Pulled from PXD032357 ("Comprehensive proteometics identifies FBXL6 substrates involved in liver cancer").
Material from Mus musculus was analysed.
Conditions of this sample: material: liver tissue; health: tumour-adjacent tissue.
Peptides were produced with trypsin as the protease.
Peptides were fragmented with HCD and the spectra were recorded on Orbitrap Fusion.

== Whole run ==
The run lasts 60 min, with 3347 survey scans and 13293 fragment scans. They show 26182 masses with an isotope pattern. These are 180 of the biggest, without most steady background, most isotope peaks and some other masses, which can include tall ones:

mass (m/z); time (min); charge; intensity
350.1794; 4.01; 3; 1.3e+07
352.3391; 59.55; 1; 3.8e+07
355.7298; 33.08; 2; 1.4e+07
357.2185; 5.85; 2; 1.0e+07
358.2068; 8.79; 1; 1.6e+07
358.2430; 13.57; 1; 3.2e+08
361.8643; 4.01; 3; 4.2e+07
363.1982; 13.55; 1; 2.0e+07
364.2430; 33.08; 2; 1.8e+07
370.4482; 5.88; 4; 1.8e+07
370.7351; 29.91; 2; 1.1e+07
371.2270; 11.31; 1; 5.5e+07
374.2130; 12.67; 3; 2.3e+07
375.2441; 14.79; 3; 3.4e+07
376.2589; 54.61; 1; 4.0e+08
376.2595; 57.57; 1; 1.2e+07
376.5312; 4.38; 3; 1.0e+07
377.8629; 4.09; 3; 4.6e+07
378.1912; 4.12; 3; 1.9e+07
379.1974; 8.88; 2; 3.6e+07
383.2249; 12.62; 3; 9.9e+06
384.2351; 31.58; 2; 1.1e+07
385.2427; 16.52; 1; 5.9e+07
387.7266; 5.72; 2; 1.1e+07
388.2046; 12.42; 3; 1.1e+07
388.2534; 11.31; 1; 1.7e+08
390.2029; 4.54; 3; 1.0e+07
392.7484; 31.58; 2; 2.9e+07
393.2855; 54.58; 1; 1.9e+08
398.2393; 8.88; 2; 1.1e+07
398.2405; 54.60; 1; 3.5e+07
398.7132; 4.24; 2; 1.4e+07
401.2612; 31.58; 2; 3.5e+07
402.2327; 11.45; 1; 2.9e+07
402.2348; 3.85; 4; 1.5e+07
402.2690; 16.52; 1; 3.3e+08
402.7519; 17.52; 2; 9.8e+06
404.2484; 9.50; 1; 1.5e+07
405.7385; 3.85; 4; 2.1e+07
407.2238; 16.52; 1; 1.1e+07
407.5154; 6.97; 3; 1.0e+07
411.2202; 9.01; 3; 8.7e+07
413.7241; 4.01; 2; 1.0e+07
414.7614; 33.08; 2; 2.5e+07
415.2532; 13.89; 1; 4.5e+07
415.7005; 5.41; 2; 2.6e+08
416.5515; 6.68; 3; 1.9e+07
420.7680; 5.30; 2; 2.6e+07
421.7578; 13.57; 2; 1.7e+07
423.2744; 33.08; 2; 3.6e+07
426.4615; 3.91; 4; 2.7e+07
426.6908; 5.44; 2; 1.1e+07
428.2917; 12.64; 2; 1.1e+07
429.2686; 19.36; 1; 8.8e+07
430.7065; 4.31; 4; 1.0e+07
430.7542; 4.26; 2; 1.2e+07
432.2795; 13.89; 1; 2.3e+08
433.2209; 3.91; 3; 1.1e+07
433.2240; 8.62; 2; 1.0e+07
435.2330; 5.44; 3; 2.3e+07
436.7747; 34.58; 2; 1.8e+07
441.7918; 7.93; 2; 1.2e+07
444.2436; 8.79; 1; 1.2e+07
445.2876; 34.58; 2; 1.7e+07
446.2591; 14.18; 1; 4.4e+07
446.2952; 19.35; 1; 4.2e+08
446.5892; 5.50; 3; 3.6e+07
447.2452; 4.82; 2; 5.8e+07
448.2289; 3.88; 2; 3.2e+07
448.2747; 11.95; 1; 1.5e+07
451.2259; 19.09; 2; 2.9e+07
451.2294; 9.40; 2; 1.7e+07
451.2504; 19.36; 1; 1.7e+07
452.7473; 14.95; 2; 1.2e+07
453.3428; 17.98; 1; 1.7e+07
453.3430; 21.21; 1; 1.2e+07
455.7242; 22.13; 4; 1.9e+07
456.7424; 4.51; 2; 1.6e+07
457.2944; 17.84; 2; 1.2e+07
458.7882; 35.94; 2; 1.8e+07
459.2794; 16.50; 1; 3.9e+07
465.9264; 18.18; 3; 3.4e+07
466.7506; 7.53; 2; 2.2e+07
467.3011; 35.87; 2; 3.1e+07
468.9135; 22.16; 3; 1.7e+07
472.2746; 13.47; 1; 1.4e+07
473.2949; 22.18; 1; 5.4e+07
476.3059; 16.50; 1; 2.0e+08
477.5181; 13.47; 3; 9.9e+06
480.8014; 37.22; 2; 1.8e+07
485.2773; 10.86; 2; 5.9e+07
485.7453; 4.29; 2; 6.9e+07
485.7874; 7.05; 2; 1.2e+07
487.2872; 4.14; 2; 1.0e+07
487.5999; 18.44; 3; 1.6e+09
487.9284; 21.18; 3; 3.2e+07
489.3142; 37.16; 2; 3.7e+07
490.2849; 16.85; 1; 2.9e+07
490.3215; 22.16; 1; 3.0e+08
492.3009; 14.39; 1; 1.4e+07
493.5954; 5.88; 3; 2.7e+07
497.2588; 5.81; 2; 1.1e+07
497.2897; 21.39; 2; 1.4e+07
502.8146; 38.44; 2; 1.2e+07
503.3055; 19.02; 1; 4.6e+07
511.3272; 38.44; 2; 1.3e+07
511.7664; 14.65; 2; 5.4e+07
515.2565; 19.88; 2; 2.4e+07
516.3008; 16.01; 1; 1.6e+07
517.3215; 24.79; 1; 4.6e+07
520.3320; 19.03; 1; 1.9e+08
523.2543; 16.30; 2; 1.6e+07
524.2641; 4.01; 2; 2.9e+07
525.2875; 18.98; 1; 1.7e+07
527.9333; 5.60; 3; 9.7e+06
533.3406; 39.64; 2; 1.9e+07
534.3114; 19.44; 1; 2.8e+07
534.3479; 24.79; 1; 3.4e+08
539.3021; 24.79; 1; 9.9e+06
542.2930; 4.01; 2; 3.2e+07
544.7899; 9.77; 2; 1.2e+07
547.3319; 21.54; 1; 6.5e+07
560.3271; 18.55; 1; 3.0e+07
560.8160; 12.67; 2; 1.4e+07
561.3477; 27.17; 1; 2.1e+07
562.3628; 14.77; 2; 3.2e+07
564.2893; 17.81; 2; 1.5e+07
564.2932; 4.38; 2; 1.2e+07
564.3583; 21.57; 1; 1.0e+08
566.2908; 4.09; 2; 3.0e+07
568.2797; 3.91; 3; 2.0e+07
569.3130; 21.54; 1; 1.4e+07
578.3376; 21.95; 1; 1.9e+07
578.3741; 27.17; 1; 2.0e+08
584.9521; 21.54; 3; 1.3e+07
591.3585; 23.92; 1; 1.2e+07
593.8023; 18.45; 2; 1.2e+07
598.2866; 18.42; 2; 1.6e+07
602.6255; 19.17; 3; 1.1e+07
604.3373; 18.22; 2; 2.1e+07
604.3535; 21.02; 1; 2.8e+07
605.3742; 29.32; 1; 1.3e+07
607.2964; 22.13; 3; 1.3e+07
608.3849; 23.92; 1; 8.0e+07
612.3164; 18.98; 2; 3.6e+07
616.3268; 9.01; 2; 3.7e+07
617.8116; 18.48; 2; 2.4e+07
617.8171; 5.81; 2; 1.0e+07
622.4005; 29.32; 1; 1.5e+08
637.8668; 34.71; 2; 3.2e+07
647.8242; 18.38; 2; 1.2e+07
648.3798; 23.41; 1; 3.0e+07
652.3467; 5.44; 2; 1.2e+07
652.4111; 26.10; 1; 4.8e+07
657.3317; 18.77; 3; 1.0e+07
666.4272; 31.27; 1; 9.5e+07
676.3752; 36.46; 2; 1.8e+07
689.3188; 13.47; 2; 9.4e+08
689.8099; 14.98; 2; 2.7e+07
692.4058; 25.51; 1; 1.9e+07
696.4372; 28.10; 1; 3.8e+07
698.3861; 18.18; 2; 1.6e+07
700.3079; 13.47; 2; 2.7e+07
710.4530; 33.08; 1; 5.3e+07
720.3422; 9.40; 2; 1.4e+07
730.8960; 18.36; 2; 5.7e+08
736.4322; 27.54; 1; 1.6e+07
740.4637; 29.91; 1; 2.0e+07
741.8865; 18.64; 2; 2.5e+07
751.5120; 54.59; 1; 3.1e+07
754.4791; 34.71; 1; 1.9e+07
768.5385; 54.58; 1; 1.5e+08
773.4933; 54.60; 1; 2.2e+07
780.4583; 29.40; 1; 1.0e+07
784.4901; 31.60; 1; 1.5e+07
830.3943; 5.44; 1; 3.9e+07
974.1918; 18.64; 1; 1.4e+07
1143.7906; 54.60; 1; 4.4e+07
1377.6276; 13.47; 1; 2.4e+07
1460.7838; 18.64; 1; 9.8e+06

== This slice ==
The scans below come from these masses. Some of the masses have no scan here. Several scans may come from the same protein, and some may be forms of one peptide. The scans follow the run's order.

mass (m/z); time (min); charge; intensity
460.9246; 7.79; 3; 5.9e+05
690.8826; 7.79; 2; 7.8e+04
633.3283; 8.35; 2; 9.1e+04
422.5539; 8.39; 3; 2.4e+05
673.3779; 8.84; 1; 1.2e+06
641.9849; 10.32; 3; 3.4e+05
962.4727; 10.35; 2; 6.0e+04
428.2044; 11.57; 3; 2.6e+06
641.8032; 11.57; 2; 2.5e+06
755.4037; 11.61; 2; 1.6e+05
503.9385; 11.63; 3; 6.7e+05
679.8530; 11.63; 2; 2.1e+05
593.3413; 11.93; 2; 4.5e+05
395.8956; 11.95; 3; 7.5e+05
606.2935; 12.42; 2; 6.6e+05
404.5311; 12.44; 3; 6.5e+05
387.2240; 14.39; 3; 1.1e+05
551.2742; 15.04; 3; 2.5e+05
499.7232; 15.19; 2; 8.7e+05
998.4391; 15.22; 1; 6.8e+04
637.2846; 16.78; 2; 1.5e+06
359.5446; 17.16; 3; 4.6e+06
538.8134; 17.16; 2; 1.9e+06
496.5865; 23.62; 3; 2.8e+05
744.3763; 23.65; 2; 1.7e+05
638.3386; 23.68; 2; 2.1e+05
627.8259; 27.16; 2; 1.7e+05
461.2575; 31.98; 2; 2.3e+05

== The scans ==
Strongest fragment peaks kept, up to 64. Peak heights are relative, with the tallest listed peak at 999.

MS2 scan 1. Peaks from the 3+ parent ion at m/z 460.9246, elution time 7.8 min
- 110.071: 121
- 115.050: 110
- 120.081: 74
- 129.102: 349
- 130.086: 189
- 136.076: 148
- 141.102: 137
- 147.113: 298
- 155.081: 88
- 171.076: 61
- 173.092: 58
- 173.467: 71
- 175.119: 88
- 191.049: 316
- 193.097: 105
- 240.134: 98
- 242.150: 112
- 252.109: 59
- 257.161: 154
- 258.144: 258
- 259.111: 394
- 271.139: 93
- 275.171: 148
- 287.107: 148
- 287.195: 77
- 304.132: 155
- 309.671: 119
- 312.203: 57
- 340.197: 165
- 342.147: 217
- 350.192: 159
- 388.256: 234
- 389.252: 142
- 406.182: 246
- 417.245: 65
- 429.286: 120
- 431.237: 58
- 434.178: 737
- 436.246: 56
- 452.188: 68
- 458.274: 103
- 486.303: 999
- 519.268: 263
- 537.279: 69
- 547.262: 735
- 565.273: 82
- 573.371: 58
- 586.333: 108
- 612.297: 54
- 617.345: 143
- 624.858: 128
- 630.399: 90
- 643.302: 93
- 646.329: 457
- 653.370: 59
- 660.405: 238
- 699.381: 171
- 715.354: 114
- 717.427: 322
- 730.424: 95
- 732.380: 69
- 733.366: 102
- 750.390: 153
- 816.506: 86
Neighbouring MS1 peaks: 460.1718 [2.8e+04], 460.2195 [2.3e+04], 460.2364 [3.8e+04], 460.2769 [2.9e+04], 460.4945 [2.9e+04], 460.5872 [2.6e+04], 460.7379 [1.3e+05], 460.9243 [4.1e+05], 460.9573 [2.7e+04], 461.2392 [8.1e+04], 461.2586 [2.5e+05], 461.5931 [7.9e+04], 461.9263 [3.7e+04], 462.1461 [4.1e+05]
Possible sequences:
1. EANHLVSK[GG]LQK (near certain, 99%)
Protein: Cytochrome P450 1A2 (Cyp1a2, P00186)
Marked peaks:
| m/z | ion |
|---|---|
| 147.113 | y1 |
| 275.171 | y2 |
| 388.256 | y3 |
| 630.399 | y4 |
| 717.427 | y5 |
| 452.188 | b4 |
| 565.273 | b5 |
| 129.102 | y1-H2O |
| 130.086 | y1-NH3 |
| 257.161 | y2-H2O |
| 258.144 | y2-NH3 |
| 434.178 | b4-H2O |
| 547.262 | b5-H2O |
| 646.329 | b6-H2O |
| 733.366 | b7-H2O |
| 173.092 | a2 |
| 537.279 | a5 |
| 110.071 | immonium H |

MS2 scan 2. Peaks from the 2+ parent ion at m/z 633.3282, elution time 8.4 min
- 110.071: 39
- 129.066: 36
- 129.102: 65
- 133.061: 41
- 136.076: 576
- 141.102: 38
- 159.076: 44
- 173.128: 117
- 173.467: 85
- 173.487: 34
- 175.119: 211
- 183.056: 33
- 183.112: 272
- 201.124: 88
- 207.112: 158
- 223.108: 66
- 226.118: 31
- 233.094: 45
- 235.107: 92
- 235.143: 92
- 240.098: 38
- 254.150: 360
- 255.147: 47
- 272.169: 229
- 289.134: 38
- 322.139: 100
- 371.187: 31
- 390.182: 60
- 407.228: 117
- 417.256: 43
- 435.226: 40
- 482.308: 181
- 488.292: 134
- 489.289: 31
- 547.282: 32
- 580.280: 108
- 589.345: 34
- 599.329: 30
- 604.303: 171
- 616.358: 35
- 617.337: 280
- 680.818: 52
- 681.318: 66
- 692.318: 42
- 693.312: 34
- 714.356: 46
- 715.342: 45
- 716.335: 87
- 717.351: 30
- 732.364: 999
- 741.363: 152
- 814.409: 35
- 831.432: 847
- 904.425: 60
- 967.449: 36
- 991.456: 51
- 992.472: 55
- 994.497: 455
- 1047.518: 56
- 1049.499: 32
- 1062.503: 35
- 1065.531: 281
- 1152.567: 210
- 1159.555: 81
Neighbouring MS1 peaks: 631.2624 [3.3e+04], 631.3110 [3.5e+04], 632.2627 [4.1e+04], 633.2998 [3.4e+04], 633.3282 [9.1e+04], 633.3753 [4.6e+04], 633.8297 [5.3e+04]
Possible sequences:
1. LSAYVDEAK[GG]R (near certain, 99%)
Protein: APOBEC1 complementation factor (A1cf, Q5YD48)
Marked peaks:
| m/z | ion |
|---|---|
| 175.119 | y1 |
| 417.256 | y2 |
| 488.292 | y3 |
| 617.337 | y4 |
| 732.364 | y5 |
| 831.432 | y6 |
| 994.497 | y7 |
| 1065.531 | y8 |
| 1152.567 | y9 |
| 201.124 | b2 |
| 435.226 | b4 |
| 599.329 | y4-H2O |
| 714.356 | y5-H2O |
| 715.342 | y5-NH3 |
| 814.409 | y6-NH3 |
| 1047.518 | y8-H2O |
| 183.112 | b2-H2O |
| 254.150 | b3-H2O |
| 173.128 | a2 |
| 407.228 | a4 |
| 159.076 | int(SA) |
| 207.112 | int(AY-CO) |
| 235.107 | int(AY) |
| 322.139 | int(SAY) |
| 136.076 | immonium Y |

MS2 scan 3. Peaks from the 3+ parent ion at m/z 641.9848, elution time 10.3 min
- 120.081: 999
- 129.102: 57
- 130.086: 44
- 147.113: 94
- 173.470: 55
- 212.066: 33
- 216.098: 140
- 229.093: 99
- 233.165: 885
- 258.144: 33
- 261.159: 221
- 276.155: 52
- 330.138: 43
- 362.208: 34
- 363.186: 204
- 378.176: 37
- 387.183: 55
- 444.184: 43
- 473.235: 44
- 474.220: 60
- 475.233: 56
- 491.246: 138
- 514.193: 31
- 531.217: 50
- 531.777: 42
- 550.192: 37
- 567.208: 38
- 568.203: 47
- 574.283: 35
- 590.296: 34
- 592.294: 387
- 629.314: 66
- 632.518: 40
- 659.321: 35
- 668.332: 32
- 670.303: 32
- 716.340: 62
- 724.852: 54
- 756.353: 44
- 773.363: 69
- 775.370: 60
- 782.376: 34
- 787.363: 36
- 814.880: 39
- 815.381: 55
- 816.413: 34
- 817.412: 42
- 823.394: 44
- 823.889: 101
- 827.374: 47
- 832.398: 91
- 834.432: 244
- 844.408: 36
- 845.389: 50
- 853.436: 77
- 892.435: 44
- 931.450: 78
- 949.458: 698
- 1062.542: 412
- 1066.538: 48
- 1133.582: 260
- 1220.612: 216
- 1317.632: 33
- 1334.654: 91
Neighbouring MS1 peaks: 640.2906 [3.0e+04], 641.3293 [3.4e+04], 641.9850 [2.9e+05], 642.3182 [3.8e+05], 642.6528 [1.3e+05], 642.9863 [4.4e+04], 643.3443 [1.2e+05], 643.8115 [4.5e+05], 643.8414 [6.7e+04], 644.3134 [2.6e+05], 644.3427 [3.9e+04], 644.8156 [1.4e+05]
Possible sequences:
1. FLTNNNSAIDK[GG]TQSEK (near certain, 99%)
Protein: Cytochrome P450 1A2 (Cyp1a2, P00186)
Marked peaks:
| m/z | ion |
|---|---|
| 147.113 | y1 |
| 276.155 | y2 |
| 363.186 | y3 |
| 491.246 | y4 |
| 592.294 | y5 |
| 834.432 | y6 |
| 949.458 | y7 |
| 475.233 | y7^2+ |
| 1062.542 | y8 |
| 531.777 | y8^2+ |
| 1133.582 | y9 |
| 1220.612 | y10 |
| 1334.654 | y11 |
| 724.852 | y12^2+ |
| 832.398 | y14^2+ |
| 261.159 | b2 |
| 362.208 | b3 |
| 590.296 | b5 |
| 129.102 | y1-H2O |
| 130.086 | y1-NH3 |
| 258.144 | y2-H2O |
| 473.235 | y4-H2O |
| 474.220 | y4-NH3 |
| 574.283 | y5-H2O |
| 816.413 | y6-H2O |
| 817.412 | y6-NH3 |
| 931.450 | y7-H2O |
| 1317.632 | y11-NH3 |
| 659.321 | y11-NH3^2+ |
| 716.340 | y12-NH3^2+ |
| 823.394 | y14-H2O^2+ |
| 823.889 | y14-NH3^2+ |
| 773.363 | b7-H2O |
| 233.165 | a2 |
| 216.098 | int(TN) |
| 229.093 | int(NN) |
| 330.138 | int(TNN) |
| 444.184 | int(TNNN) |
| 120.081 | immonium F |

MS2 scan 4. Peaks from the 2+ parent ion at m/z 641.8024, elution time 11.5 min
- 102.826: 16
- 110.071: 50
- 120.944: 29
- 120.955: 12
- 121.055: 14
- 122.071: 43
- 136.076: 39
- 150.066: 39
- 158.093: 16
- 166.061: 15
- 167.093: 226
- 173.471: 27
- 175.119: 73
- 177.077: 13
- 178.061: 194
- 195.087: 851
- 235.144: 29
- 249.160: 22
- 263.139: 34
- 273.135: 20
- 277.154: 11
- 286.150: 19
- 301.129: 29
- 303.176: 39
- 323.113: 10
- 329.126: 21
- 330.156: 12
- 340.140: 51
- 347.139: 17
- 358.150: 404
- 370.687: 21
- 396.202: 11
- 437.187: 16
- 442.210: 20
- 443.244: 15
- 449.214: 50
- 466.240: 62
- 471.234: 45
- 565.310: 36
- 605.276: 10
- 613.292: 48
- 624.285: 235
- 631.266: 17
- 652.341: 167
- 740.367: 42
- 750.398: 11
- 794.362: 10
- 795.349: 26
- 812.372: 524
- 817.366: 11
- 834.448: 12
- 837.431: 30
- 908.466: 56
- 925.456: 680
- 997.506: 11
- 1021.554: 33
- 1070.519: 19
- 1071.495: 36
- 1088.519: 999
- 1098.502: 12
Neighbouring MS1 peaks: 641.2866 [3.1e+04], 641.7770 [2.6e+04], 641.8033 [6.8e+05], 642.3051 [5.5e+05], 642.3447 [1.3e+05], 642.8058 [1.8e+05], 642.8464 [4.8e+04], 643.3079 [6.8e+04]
Possible sequences:
1. GHYLC[Carbamidomethyl]SVYGAR (near certain, 99%)
Protein: Dehydrogenase/reductase SDR family member 1 (Dhrs1, Q99L04)
Marked peaks:
| m/z | ion |
|---|---|
| 175.119 | y1 |
| 303.176 | y3 |
| 466.240 | y4 |
| 565.310 | y5 |
| 652.341 | y6 |
| 812.372 | y7 |
| 925.456 | y8 |
| 1088.519 | y9 |
| 613.292 | y10^2+ |
| 195.087 | b2 |
| 358.150 | b3 |
| 471.234 | b4 |
| 631.266 | b5 |
| 817.366 | b7 |
| 158.093 | y1-NH3 |
| 286.150 | y3-NH3 |
| 449.214 | y4-NH3 |
| 794.362 | y7-H2O |
| 795.349 | y7-NH3 |
| 1071.495 | y9-NH3 |
| 177.077 | b2-H2O |
| 340.140 | b3-H2O |
| 167.093 | a2 |
| 330.156 | a3 |
| 235.144 | int(VY-CO) |
| 249.160 | int(YL-CO) |
| 263.139 | int(VY) |
| 273.135 | int(HY-CO) |
| 277.154 | int(YL) |
| 301.129 | int(HY) |
| 329.126 | int(C[Carbamidomethyl]SV-H2O) |
| 347.139 | int(C[Carbamidomethyl]SV) |
| 437.187 | int(YLC[Carbamidomethyl]) |
| 110.071 | immonium H |
| 136.076 | immonium Y |

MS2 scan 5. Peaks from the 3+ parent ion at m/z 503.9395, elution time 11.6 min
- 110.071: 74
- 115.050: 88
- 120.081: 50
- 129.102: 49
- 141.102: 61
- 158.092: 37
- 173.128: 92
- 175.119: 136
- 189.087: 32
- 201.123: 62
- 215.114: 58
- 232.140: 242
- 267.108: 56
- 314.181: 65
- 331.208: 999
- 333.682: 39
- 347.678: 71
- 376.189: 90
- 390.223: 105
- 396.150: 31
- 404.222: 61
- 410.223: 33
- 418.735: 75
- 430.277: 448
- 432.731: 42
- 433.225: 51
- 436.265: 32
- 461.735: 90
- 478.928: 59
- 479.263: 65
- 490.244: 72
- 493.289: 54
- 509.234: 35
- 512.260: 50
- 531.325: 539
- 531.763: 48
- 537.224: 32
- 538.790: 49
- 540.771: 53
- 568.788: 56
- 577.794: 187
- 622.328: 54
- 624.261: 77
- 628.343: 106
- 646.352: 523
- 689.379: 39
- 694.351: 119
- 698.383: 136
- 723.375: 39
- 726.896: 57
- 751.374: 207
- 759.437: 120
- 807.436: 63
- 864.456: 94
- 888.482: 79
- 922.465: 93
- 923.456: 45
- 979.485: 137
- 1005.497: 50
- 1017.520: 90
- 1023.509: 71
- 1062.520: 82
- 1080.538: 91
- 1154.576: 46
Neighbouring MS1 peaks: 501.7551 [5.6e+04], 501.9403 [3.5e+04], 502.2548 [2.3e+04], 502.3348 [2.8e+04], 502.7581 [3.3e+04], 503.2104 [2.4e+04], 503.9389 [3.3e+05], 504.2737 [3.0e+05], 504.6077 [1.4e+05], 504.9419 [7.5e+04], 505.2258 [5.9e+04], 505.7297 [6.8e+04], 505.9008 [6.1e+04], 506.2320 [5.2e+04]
Possible sequences:
1. K[GG]IHEELDTVVGR (near certain, 99%)
Protein: Cytochrome P450 1A2 (Cyp1a2, P00186)
Marked peaks:
| m/z | ion |
|---|---|
| 175.119 | y1 |
| 232.140 | y2 |
| 331.208 | y3 |
| 430.277 | y4 |
| 531.325 | y5 |
| 646.352 | y6 |
| 759.437 | y7 |
| 888.482 | y8 |
| 1017.520 | y9 |
| 1154.576 | y10 |
| 577.794 | y10^2+ |
| 493.289 | b3 |
| 622.328 | b4 |
| 751.374 | b5 |
| 376.189 | b5^2+ |
| 864.456 | b6 |
| 432.731 | b6^2+ |
| 979.485 | b7 |
| 490.244 | b7^2+ |
| 1080.538 | b8 |
| 540.771 | b8^2+ |
| 158.092 | y1-NH3 |
| 215.114 | y2-NH3 |
| 314.181 | y3-NH3 |
| 628.343 | y6-H2O |
| 568.788 | y10-H2O^2+ |
| 1062.520 | b8-H2O |
| 531.763 | b8-H2O^2+ |
| 723.375 | a5 |
| 173.128 | int(TV-CO) |
| 201.123 | int(TV) |
| 267.108 | int(HE) |
| 396.150 | int(HEE) |
| 509.234 | int(IHEE) |
| 110.071 | immonium H |

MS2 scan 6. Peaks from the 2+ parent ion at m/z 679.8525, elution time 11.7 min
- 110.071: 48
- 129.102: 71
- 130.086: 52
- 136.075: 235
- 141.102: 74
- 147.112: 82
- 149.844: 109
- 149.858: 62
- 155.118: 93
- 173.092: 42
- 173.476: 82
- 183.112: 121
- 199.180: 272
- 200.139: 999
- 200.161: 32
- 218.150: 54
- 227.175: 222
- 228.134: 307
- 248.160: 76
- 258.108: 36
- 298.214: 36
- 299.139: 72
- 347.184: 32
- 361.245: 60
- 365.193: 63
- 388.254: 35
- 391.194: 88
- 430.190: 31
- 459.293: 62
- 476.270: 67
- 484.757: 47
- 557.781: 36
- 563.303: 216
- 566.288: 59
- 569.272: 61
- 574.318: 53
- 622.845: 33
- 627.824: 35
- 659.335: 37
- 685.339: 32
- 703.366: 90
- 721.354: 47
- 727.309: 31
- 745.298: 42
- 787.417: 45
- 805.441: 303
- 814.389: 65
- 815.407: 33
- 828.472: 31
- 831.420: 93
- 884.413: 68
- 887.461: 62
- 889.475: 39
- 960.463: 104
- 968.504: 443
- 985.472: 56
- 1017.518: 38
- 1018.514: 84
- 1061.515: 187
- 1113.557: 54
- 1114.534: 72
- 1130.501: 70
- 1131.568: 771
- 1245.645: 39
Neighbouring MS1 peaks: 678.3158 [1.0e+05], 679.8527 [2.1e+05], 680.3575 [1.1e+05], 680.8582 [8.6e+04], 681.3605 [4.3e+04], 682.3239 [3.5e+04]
Possible sequences:
1. NIYYK[GG]SDLTK (near certain, 99%)
Protein: Glycine N-methyltransferase (Gnmt, Q9QXF8)
Marked peaks:
| m/z | ion |
|---|---|
| 147.112 | y1 |
| 248.160 | y2 |
| 361.245 | y3 |
| 476.270 | y4 |
| 563.303 | y5 |
| 805.441 | y6 |
| 968.504 | y7 |
| 484.757 | y7^2+ |
| 1131.568 | y8 |
| 566.288 | y8^2+ |
| 228.134 | b2 |
| 391.194 | b3 |
| 129.102 | y1-H2O |
| 130.086 | y1-NH3 |
| 1113.557 | y8-H2O |
| 1114.534 | y8-NH3 |
| 200.139 | a2 |
| 569.272 | int(YYK[GG]) |
| 136.075 | immonium Y |

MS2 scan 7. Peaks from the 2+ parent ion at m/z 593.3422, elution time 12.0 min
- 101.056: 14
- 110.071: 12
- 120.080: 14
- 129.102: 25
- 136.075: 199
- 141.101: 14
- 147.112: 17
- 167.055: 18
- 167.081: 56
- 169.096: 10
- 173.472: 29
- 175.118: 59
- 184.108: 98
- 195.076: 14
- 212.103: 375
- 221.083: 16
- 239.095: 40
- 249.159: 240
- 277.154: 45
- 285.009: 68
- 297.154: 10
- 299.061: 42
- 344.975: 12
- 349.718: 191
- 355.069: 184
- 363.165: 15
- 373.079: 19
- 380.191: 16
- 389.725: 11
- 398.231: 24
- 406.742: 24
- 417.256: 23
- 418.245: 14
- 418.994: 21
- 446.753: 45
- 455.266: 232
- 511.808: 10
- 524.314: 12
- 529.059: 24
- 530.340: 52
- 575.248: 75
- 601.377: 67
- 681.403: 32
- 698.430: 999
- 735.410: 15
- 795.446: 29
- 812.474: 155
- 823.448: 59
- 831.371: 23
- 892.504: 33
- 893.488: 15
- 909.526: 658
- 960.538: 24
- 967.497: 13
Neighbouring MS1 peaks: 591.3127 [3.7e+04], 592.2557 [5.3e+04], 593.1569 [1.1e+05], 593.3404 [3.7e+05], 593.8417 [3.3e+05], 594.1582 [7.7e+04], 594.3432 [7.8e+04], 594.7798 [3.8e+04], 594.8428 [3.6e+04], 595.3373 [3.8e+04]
Possible sequences:
1. YLPNPALK[GG]R (near certain, 99%)
Protein: Cytochrome P450 1A2 (Cyp1a2, P00186)
Marked peaks:
| m/z | ion |
|---|---|
| 175.118 | y1 |
| 417.256 | y2 |
| 530.340 | y3 |
| 601.377 | y4 |
| 698.430 | y5 |
| 349.718 | y5^2+ |
| 812.474 | y6 |
| 406.742 | y6^2+ |
| 909.526 | y7 |
| 455.266 | y7^2+ |
| 511.808 | y8^2+ |
| 277.154 | b2 |
| 681.403 | y5-NH3 |
| 795.446 | y6-NH3 |
| 398.231 | y6-NH3^2+ |
| 892.504 | y7-NH3 |
| 446.753 | y7-NH3^2+ |
| 249.159 | a2 |
| 141.101 | int(PA-CO) |
| 169.096 | int(PA) |
| 184.108 | int(PN-CO) |
| 212.103 | int(PN) |
| 380.191 | int(PNPA) |
| 735.410 | int(PNPALK[GG]) |
| 136.075 | immonium Y |

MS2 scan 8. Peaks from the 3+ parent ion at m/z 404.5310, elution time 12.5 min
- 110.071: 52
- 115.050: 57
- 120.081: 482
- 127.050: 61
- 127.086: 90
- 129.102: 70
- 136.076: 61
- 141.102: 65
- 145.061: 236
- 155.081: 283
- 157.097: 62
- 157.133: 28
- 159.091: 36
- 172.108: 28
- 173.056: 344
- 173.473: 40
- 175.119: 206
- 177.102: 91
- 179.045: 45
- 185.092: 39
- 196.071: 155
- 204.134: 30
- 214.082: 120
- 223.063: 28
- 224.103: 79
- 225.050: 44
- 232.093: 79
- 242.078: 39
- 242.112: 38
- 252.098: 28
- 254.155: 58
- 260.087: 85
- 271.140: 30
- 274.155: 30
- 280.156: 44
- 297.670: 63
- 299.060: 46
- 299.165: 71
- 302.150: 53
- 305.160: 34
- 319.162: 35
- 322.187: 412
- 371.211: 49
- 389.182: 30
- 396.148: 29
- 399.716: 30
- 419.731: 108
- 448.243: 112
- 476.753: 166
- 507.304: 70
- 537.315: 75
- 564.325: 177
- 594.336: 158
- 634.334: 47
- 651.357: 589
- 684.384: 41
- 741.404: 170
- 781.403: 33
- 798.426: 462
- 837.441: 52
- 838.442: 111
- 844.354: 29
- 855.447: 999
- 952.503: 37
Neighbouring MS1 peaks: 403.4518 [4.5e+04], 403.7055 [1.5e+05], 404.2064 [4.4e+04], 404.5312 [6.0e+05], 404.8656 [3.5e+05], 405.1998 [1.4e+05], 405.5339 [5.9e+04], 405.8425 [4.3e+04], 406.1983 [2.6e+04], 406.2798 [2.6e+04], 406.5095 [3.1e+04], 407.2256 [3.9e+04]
Possible sequences:
1. DGSPGFSK[GG]FR (near certain, 99%)
Protein: Glycine N-methyltransferase (Gnmt, Q9QXF8)
Marked peaks:
| m/z | ion |
|---|---|
| 175.119 | y1 |
| 322.187 | y2 |
| 564.325 | y3 |
| 651.357 | y4 |
| 798.426 | y5 |
| 399.716 | y5^2+ |
| 855.447 | y6 |
| 952.503 | y7 |
| 476.753 | y7^2+ |
| 173.056 | b2 |
| 260.087 | b3 |
| 305.160 | y2-NH3 |
| 274.155 | y3-NH3^2+ |
| 634.334 | y4-NH3 |
| 781.403 | y5-NH3 |
| 837.441 | y6-H2O |
| 242.078 | b3-H2O |
| 396.148 | b5-H2O |
| 145.061 | a2 |
| 232.093 | a3 |
| 127.086 | int(PG-CO) |
| 155.081 | int(PG) |
| 157.097 | int(SP-CO) |
| 185.092 | int(SP) |
| 224.103 | int(GSP-H2O) |
| 242.112 | int(GSP) |
| 302.150 | int(PGF) |
| 389.182 | int(SPGF) |
| 120.081 | immonium F |

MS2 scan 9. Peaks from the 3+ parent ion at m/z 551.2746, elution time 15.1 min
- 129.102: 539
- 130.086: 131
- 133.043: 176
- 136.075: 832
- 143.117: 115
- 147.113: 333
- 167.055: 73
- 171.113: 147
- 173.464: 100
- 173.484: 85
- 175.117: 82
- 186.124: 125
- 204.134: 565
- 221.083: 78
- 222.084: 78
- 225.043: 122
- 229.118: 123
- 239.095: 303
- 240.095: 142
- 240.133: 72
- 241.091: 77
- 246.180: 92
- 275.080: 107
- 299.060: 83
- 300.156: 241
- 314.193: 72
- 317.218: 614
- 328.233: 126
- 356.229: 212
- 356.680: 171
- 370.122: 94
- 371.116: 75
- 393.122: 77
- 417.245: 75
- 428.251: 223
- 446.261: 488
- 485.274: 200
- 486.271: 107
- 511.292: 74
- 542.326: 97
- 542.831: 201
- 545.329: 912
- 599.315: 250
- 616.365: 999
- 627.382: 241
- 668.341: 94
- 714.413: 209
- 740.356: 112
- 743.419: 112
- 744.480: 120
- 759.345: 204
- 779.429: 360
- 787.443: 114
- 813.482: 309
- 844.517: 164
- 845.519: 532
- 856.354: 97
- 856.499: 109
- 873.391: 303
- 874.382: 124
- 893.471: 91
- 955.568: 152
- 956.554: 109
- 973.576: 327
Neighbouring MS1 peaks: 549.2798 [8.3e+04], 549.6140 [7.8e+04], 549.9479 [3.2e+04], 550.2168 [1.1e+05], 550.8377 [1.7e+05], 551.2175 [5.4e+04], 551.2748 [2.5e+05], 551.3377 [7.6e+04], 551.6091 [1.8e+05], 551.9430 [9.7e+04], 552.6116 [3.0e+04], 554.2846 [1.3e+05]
Possible sequences:
1. K[GG]IENC[Carbamidomethyl]NYAVELGK (toss-up, 50%)
2. K[GG]LENC[Carbamidomethyl]NYAVELGK (toss-up, 50%)
Protein: Plastin-1 (Pls1, Q3V0K9) (or a close relative)
Marked peaks (best match):
| m/z | ion |
|---|---|
| 147.113 | y1 |
| 204.134 | y2 |
| 317.218 | y3 |
| 446.261 | y4 |
| 545.329 | y5 |
| 616.365 | y6 |
| 779.429 | y7 |
| 893.471 | y8 |
| 356.229 | b2 |
| 485.274 | b3 |
| 599.315 | b4 |
| 759.345 | b5 |
| 873.391 | b6 |
| 129.102 | y1-H2O |
| 130.086 | y1-NH3 |
| 186.124 | y2-H2O |
| 428.251 | y4-H2O |
| 856.354 | b6-NH3 |
| 328.233 | a2 |
| 143.117 | int(AV-CO) |
| 171.113 | int(AV) |
| 229.118 | int(VE) |
| 275.080 | int(NC[Carbamidomethyl]) |
| 300.156 | int(AVE) |
| 133.043 | immonium C(cam) |
| 136.075 | immonium Y |

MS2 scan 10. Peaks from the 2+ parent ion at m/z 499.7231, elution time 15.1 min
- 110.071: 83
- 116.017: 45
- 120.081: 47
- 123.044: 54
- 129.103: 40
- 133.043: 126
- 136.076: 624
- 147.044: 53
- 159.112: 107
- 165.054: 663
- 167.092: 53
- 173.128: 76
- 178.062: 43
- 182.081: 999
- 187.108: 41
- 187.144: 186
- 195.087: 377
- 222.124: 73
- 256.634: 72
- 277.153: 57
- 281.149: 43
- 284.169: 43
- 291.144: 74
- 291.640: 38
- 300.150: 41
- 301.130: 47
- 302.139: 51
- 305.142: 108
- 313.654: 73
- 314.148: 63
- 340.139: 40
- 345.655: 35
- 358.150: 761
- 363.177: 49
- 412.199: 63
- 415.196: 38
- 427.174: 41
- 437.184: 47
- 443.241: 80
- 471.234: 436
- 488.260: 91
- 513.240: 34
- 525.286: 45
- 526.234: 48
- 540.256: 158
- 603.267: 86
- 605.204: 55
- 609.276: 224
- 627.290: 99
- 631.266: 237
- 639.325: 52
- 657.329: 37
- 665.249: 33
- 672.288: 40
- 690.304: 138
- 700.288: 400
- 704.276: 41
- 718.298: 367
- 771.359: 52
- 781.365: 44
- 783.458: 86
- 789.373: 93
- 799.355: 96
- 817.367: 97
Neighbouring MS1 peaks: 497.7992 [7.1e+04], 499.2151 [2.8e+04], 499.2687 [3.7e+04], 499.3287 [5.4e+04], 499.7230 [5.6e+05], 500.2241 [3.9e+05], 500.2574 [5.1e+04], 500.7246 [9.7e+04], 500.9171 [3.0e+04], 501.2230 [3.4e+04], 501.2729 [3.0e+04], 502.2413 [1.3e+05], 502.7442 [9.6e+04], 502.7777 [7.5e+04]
Compared with scan 4, the neutral mass is about 284.16 Da lighter. Recurring here: that scan's b2, b3, b4, b5 and b7. Shifted by that mass: that scan's y4 to 182.081 (y1 here), y5 to 281.149 (y2 here).
Possible sequences:
1. GHYLC[Carbamidomethyl]SVY (near certain, 99%)
Protein: Dehydrogenase/reductase SDR family member 1 (Dhrs1, Q99L04)
Marked peaks:
| m/z | ion |
|---|---|
| 182.081 | y1 |
| 281.149 | y2 |
| 195.087 | b2 |
| 358.150 | b3 |
| 471.234 | b4 |
| 631.266 | b5 |
| 718.298 | b6 |
| 817.367 | b7 |
| 340.139 | b3-H2O |
| 700.288 | b6-H2O |
| 799.355 | b7-H2O |
| 167.092 | a2 |
| 443.241 | a4 |
| 603.267 | a5 |
| 690.304 | a6 |
| 789.373 | a7 |
| 159.112 | int(SV-CO) |
| 187.108 | int(SV) |
| 277.153 | int(YL) |
| 301.130 | int(HY) |
| 437.184 | int(YLC[Carbamidomethyl]) |
| 110.071 | immonium H |
| 133.043 | immonium C(cam) |
| 136.076 | immonium Y |

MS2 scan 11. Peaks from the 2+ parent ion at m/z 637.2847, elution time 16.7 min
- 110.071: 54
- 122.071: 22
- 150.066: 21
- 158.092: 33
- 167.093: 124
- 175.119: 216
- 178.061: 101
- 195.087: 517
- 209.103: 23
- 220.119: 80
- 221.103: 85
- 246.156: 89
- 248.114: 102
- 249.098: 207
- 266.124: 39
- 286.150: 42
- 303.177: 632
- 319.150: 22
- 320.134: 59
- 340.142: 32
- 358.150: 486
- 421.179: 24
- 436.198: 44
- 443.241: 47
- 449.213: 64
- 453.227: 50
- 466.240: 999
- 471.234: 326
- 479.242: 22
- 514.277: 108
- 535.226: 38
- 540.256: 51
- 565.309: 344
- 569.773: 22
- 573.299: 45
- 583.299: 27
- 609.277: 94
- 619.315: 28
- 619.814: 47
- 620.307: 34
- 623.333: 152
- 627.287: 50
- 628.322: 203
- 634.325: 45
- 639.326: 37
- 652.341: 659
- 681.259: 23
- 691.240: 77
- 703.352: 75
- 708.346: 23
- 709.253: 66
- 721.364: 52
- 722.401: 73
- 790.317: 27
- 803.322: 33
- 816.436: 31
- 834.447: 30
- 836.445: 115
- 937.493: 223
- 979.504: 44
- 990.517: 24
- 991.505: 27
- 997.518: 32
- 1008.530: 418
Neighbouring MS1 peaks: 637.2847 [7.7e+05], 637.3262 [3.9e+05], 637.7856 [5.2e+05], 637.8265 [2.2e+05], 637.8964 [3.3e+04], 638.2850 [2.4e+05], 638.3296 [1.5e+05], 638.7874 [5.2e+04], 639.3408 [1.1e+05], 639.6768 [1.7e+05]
Relative to scan 4, the neutral mass is about 9.04 Da lighter. Shared peaks include that scan's b2, b3, b4, y1, y3, y4, y5 and y6.
Possible sequences:
1. GHYLC[Trioxidation]SVYGAR (very likely, 90%)
Protein: Dehydrogenase/reductase SDR family member 1 (Dhrs1, Q99L04)
Marked peaks:
| m/z | ion |
|---|---|
| 175.119 | y1 |
| 246.156 | y2 |
| 303.177 | y3 |
| 466.240 | y4 |
| 565.309 | y5 |
| 652.341 | y6 |
| 195.087 | b2 |
| 358.150 | b3 |
| 471.234 | b4 |
| 709.253 | b6 |
| 158.092 | y1-NH3 |
| 286.150 | y3-NH3 |
| 449.213 | y4-NH3 |
| 634.325 | y6-H2O |
| 340.142 | b3-H2O |
| 453.227 | b4-H2O |
| 790.317 | b7-H2O |
| 167.093 | a2 |
| 443.241 | a4 |
| 110.071 | immonium H |

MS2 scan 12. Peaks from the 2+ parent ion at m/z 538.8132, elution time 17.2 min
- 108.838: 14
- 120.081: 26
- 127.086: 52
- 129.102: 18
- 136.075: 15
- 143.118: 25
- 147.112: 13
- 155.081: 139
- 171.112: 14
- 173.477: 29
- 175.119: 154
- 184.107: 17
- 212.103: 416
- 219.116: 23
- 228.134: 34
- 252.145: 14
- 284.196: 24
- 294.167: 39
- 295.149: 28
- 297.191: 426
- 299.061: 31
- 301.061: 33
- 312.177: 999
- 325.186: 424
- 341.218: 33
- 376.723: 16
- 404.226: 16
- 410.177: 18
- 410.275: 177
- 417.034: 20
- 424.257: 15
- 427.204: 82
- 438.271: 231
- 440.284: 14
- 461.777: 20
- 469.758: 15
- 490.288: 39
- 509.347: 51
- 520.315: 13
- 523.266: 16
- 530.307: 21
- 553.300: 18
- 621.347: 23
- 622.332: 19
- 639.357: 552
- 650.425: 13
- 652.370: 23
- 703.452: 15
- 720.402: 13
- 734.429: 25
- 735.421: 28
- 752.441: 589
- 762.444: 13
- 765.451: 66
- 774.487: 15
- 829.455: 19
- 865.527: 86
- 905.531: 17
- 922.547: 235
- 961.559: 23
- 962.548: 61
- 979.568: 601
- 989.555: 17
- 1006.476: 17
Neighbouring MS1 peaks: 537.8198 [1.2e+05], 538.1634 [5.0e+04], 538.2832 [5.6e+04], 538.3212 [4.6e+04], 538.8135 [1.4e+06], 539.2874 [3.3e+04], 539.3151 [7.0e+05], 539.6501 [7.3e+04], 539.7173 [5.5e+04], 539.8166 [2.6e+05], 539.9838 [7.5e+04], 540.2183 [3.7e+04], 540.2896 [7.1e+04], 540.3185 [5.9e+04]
Possible sequences:
1. PGGLLVIDHR (near certain, 99%)
Protein: Glycine N-methyltransferase (Gnmt, Q9QXF8)
Marked peaks:
| m/z | ion |
|---|---|
| 175.119 | y1 |
| 312.177 | y2 |
| 427.204 | y3 |
| 639.357 | y5 |
| 752.441 | y6 |
| 376.723 | y6^2+ |
| 865.527 | y7 |
| 922.547 | y8 |
| 461.777 | y8^2+ |
| 979.568 | y9 |
| 490.288 | y9^2+ |
| 155.081 | b2 |
| 212.103 | b3 |
| 325.186 | b4 |
| 438.271 | b5 |
| 650.425 | b7 |
| 765.451 | b8 |
| 294.167 | y2-H2O |
| 295.149 | y2-NH3 |
| 410.177 | y3-NH3 |
| 523.266 | y4-NH3 |
| 621.347 | y5-H2O |
| 622.332 | y5-NH3 |
| 734.429 | y6-H2O |
| 735.421 | y6-NH3 |
| 424.257 | y7-H2O^2+ |
| 961.559 | y9-H2O |
| 962.548 | y9-NH3 |
| 127.086 | a2 |
| 184.107 | a3 |
| 297.191 | a4 |
| 410.275 | a5 |
| 143.118 | int(GL-CO) |
| 171.112 | int(GL) |
| 228.134 | int(GGL) |
| 284.196 | int(GLL) |
| 341.218 | int(GGLL) |

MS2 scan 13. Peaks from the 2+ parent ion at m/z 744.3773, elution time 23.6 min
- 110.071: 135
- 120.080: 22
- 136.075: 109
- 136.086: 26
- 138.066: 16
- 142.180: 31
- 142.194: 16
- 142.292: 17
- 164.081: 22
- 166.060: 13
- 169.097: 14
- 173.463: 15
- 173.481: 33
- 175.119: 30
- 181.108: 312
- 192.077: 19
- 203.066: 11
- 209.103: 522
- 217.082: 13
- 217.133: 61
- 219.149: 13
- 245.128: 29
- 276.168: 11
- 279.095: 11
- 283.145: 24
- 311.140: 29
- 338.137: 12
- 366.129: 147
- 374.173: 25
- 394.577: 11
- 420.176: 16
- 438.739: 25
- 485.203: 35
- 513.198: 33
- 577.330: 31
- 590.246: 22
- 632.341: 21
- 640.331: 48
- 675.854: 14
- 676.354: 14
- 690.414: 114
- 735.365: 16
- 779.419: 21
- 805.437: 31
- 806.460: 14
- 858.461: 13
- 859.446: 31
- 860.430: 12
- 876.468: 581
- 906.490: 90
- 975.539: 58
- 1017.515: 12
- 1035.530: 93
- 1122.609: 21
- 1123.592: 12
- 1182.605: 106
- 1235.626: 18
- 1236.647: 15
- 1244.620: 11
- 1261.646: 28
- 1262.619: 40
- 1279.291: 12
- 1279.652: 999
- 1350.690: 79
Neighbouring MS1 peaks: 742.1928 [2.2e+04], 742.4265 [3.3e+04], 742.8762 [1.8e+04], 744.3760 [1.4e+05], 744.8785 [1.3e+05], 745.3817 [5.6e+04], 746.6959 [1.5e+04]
Possible sequences:
1. HAPFETDISTLTR (near certain, 99%)
Protein: Fructose-1,6-bisphosphatase 1 (Fbp1, Q9QXD6)
Marked peaks:
| m/z | ion |
|---|---|
| 175.119 | y1 |
| 276.168 | y2 |
| 577.330 | y5 |
| 690.414 | y6 |
| 805.437 | y7 |
| 906.490 | y8 |
| 1035.530 | y9 |
| 1182.605 | y10 |
| 1279.652 | y11 |
| 640.331 | y11^2+ |
| 1350.690 | y12 |
| 675.854 | y12^2+ |
| 209.103 | b2 |
| 1017.515 | y9-H2O |
| 1261.646 | y11-H2O |
| 1262.619 | y11-NH3 |
| 181.108 | a2 |
| 169.097 | int(AP) |
| 217.082 | int(TD) |
| 217.133 | int(PF-CO) |
| 245.128 | int(PF) |
| 374.173 | int(PFE) |
| 590.246 | int(PFETD) |
| 110.071 | immonium H |
| 120.080 | immonium F |
| 676.354 | y12^2+ isotope |

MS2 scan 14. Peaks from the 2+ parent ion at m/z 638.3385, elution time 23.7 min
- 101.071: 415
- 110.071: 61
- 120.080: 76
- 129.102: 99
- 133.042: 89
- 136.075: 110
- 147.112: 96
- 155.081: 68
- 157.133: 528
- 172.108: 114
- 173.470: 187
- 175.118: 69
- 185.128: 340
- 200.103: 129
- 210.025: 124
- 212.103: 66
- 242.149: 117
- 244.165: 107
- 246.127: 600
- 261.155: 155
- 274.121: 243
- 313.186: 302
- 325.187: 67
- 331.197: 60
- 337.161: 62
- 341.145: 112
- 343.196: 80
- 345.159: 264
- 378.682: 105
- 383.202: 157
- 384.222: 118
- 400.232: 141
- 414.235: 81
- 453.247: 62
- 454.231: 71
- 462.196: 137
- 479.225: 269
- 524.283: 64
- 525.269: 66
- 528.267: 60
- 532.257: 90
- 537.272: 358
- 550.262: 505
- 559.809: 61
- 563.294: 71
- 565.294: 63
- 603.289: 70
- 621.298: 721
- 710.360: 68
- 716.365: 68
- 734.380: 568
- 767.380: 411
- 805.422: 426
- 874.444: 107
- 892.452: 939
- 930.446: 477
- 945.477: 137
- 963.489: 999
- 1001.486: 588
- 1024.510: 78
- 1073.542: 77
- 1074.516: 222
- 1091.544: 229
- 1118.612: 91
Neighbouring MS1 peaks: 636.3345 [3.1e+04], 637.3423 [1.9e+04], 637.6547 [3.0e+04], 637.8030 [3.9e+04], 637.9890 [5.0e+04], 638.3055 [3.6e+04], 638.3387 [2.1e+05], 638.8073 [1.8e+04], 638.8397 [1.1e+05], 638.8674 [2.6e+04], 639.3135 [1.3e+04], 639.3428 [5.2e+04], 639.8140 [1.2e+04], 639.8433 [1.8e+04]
Possible sequences: not identified

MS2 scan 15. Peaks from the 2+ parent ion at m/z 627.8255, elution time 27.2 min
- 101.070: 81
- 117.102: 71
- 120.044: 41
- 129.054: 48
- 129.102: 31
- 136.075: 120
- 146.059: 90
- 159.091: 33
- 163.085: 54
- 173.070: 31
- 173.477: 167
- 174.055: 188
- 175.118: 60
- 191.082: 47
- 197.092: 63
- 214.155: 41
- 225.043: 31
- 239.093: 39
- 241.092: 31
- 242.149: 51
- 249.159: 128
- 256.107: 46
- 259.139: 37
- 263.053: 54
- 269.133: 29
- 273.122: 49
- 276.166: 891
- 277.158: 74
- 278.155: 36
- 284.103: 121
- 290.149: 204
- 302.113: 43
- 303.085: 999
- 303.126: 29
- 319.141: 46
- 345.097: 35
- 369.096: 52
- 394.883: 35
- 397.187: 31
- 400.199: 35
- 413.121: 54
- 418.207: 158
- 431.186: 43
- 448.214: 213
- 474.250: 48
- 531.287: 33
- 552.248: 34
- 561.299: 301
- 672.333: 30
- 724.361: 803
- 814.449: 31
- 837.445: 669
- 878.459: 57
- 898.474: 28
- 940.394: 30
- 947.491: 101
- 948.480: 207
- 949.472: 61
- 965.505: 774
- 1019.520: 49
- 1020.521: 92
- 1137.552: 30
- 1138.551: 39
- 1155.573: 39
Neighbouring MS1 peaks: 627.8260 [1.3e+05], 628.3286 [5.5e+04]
Possible sequences:
1. VW[Trp->Kynurenin]QLYIGDTR (very likely, 90%)
Protein: Glycine N-methyltransferase (Gnmt, Q9QXF8)
Marked peaks:
| m/z | ion |
|---|---|
| 175.118 | y1 |
| 276.166 | y2 |
| 448.214 | y4 |
| 561.299 | y5 |
| 724.361 | y6 |
| 837.445 | y7 |
| 965.505 | y8 |
| 1155.573 | y9 |
| 290.149 | b2 |
| 418.207 | b3 |
| 531.287 | b4 |
| 259.139 | y2-NH3 |
| 431.186 | y4-NH3 |
| 947.491 | y8-H2O |
| 948.480 | y8-NH3 |
| 474.250 | y8-H2O^2+ |
| 1138.551 | y9-NH3 |
| 400.199 | b3-H2O |
| 214.155 | int(QL-CO) |
| 242.149 | int(QL) |
| 319.141 | int(W[Trp->Kynurenin]Q) |
| 101.070 | immonium Q |
| 136.075 | immonium Y |
| 159.091 | immonium W |

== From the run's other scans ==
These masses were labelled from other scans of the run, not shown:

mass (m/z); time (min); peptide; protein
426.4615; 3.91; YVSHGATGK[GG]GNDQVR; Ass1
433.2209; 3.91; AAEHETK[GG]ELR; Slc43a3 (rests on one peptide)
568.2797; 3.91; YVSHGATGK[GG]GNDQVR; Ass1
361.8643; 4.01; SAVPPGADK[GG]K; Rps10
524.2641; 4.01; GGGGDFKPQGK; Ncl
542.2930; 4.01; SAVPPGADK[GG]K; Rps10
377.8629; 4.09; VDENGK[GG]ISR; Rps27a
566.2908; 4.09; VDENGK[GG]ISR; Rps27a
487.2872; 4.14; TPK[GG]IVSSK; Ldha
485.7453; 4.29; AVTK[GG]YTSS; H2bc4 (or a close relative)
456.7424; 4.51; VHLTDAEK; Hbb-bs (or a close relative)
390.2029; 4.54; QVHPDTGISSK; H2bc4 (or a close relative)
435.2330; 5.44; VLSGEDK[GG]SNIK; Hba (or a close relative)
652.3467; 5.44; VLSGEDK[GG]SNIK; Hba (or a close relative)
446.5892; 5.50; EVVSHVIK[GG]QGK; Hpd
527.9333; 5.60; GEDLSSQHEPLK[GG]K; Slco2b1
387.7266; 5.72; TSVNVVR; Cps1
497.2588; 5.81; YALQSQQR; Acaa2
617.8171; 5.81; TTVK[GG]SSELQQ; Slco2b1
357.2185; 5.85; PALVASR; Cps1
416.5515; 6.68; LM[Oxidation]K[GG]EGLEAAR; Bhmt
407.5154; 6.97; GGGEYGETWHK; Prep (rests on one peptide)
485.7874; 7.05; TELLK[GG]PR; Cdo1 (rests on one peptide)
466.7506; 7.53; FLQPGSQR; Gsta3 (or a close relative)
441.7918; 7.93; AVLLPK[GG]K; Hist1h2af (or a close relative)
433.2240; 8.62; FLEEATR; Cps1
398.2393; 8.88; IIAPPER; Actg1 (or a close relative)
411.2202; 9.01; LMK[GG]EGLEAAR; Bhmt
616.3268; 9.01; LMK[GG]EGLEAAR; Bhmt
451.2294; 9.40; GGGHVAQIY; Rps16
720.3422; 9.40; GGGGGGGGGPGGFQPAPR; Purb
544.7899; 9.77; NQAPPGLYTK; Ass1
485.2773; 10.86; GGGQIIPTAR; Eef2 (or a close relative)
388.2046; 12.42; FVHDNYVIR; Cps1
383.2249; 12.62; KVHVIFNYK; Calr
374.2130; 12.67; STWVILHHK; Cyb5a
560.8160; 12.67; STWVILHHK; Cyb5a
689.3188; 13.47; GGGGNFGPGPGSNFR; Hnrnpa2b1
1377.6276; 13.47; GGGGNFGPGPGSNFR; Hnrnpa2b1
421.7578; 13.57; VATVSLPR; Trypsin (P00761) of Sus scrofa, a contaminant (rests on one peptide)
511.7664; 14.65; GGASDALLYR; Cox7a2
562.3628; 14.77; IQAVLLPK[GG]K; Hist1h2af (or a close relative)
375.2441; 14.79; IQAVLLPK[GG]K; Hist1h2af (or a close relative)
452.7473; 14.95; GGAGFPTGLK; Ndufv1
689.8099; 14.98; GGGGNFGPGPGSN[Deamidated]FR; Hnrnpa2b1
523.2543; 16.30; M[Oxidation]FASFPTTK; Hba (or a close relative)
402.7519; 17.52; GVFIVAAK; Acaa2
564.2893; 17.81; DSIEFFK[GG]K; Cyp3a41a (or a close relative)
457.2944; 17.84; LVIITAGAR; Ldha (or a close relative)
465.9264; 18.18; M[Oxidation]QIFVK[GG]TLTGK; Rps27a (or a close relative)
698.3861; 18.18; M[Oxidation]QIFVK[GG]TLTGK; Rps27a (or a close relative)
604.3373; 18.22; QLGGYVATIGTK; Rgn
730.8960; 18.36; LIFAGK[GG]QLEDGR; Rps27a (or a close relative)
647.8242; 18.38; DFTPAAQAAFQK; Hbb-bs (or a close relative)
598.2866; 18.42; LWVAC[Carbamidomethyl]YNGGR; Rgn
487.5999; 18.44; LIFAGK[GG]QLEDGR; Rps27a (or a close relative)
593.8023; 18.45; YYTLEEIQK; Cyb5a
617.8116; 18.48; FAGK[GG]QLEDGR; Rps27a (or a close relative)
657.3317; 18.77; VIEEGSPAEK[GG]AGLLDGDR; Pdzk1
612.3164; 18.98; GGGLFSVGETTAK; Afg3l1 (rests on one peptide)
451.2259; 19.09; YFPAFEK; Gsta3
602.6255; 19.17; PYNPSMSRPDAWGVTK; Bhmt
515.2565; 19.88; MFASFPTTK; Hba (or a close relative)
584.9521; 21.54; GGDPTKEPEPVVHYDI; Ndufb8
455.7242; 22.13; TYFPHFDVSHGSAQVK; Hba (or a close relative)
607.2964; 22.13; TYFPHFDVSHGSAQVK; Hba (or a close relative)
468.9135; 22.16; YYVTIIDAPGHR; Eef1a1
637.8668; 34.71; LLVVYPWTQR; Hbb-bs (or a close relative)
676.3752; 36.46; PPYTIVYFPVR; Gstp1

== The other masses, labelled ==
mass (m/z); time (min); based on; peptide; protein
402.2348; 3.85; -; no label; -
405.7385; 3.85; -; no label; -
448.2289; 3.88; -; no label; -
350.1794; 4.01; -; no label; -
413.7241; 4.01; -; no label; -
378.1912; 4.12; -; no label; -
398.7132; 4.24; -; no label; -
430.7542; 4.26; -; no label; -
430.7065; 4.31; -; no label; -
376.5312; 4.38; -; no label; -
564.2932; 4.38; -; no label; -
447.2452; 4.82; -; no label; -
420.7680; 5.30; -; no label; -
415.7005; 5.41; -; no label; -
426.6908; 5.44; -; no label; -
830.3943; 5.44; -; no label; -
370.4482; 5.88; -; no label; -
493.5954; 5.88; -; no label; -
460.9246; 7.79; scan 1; EANHLVSK[GG]LQK; Cyp1a2
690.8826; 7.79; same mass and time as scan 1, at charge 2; EANHLVSK[GG]LQK; Cyp1a2
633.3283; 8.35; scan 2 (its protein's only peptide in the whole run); LSAYVDEAK[GG]R; A1cf (rests on one peptide)
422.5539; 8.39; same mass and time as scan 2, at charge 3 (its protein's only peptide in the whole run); LSAYVDEAK[GG]R; A1cf (rests on one peptide)
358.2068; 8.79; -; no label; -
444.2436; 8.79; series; probably a PEG-type polymer or detergent, one of a series with steps of C2H4O; -
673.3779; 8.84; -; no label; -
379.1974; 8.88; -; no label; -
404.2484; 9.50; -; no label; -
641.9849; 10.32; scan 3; FLTNNNSAIDK[GG]TQSEK; Cyp1a2
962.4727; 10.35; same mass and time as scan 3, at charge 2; FLTNNNSAIDK[GG]TQSEK; Cyp1a2
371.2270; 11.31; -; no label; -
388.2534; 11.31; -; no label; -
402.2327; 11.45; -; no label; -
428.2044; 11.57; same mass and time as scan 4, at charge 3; GHYLC[Carbamidomethyl]SVYGAR; Dhrs1
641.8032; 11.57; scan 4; GHYLC[Carbamidomethyl]SVYGAR; Dhrs1
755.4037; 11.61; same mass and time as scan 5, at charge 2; K[GG]IHEELDTVVGR; Cyp1a2
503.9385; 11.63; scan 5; K[GG]IHEELDTVVGR; Cyp1a2
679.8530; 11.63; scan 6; NIYYK[GG]SDLTK; Gnmt
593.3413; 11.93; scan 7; YLPNPALK[GG]R; Cyp1a2
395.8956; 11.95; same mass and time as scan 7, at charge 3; YLPNPALK[GG]R; Cyp1a2
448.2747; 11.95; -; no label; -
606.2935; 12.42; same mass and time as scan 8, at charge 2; DGSPGFSK[GG]FR; Gnmt
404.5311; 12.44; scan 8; DGSPGFSK[GG]FR; Gnmt
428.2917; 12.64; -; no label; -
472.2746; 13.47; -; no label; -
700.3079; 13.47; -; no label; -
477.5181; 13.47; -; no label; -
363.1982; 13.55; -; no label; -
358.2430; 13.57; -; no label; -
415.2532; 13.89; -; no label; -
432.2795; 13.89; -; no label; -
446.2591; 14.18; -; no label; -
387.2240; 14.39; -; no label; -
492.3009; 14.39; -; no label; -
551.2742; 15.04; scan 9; K[GG]IENC[Carbamidomethyl]NYAVELGK (I or L uncertain); Pls1 (or a close relative)
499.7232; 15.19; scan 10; GHYLC[Carbamidomethyl]SVY; Dhrs1
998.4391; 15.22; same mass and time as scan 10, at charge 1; GHYLC[Carbamidomethyl]SVY; Dhrs1
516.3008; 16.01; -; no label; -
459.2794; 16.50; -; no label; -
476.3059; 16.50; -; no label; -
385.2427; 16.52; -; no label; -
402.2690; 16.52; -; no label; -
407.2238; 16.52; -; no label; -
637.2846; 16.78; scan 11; GHYLC[Trioxidation]SVYGAR; Dhrs1
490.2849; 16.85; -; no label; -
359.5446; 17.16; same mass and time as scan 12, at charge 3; PGGLLVIDHR; Gnmt
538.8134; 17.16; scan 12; PGGLLVIDHR; Gnmt
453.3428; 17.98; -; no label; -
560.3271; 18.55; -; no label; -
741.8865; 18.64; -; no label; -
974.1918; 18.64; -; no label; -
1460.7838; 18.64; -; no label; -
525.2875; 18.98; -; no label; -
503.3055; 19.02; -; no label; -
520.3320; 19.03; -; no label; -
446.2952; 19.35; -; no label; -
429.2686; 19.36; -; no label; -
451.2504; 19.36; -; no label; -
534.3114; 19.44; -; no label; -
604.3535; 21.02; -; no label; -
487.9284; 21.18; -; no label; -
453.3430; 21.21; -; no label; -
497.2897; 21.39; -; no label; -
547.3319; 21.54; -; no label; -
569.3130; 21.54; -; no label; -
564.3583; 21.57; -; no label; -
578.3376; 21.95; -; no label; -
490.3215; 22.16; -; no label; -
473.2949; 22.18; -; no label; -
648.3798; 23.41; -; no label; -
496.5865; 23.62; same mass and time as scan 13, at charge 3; HAPFETDISTLTR; Fbp1
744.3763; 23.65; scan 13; HAPFETDISTLTR; Fbp1
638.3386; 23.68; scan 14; no label; -
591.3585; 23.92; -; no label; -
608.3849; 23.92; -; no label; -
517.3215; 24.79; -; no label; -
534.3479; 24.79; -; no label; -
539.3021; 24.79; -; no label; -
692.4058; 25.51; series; probably a PEG-type polymer or detergent, one of a series with steps of C2H4O; -
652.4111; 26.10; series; probably a PEG-type polymer or detergent, one of a series with steps of C2H4O; -
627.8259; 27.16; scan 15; VW[Trp->Kynurenin]QLYIGDTR; Gnmt
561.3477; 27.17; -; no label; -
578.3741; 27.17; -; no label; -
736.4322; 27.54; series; probably a PEG-type polymer or detergent, one of a series with steps of C2H4O; -
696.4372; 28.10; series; probably a PEG-type polymer or detergent, one of a series with steps of C2H4O; -
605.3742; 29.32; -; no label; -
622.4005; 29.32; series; probably a PEG-type polymer or detergent, one of a series with steps of C2H4O; -
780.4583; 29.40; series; probably a PEG-type polymer or detergent, one of a series with steps of C2H4O; -
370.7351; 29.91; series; probably a PEG-type polymer or detergent, one of a series with steps of C2H4O; -
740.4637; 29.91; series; probably a PEG-type polymer or detergent, one of a series with steps of C2H4O; -
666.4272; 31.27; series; probably a PEG-type polymer or detergent, one of a series with steps of C2H4O; -
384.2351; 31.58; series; probably a PEG-type polymer or detergent, one of a series with steps of C2H4O; -
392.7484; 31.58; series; probably a PEG-type polymer or detergent, one of a series with steps of C2H4O; -
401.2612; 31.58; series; probably a PEG-type polymer or detergent, one of a series with steps of C2H4O; -
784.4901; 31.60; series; probably a PEG-type polymer or detergent, one of a series with steps of C2H4O; -
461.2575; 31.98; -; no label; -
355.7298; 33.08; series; probably a PEG-type polymer or detergent, one of a series with steps of C2H4O; -
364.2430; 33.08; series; probably a PEG-type polymer or detergent, one of a series with steps of C2H4O; -
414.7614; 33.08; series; probably a PEG-type polymer or detergent, one of a series with steps of C2H4O; -
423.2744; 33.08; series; probably a PEG-type polymer or detergent, one of a series with steps of C2H4O; -
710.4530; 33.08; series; probably a PEG-type polymer or detergent, one of a series with steps of C2H4O; -
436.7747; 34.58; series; probably a PEG-type polymer or detergent, one of a series with steps of C2H4O; -
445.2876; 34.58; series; probably a PEG-type polymer or detergent, one of a series with steps of C2H4O; -
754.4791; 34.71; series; probably a PEG-type polymer or detergent, one of a series with steps of C2H4O; -
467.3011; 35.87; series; probably a PEG-type polymer or detergent, one of a series with steps of C2H4O; -
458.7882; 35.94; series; probably a PEG-type polymer or detergent, one of a series with steps of C2H4O; -
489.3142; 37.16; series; probably a PEG-type polymer or detergent, one of a series with steps of C2H4O; -
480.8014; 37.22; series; probably a PEG-type polymer or detergent, one of a series with steps of C2H4O; -
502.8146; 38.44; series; probably a PEG-type polymer or detergent, one of a series with steps of C2H4O; -
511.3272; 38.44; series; probably a PEG-type polymer or detergent, one of a series with steps of C2H4O; -
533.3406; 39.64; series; probably a PEG-type polymer or detergent, one of a series with steps of C2H4O; -
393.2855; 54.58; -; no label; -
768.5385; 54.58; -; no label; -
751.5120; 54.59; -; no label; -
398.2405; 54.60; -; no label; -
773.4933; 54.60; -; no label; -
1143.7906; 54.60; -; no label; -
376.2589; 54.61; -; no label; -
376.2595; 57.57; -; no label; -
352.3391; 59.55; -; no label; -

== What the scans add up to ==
- Scans 1, 3, 5 and 7: 4 peptides of Cytochrome P450 1A2 (Cyp1a2, P00186). These scans cover residues 167-177, 243-251, 340-351 and 430-445 of its 513 residues.
- Scans 4, 10 and 11: 2 peptides of Dehydrogenase/reductase SDR family member 1 (Dhrs1, Q99L04). These scans cover residues 126-136 of its 313 residues.
- Scans 6, 8, 12 and 15: 4 peptides of Glycine N-methyltransferase (Gnmt, Q9QXF8). These scans cover residues 30-39, 167-176, 192-201 and 231-240 of its 293 residues.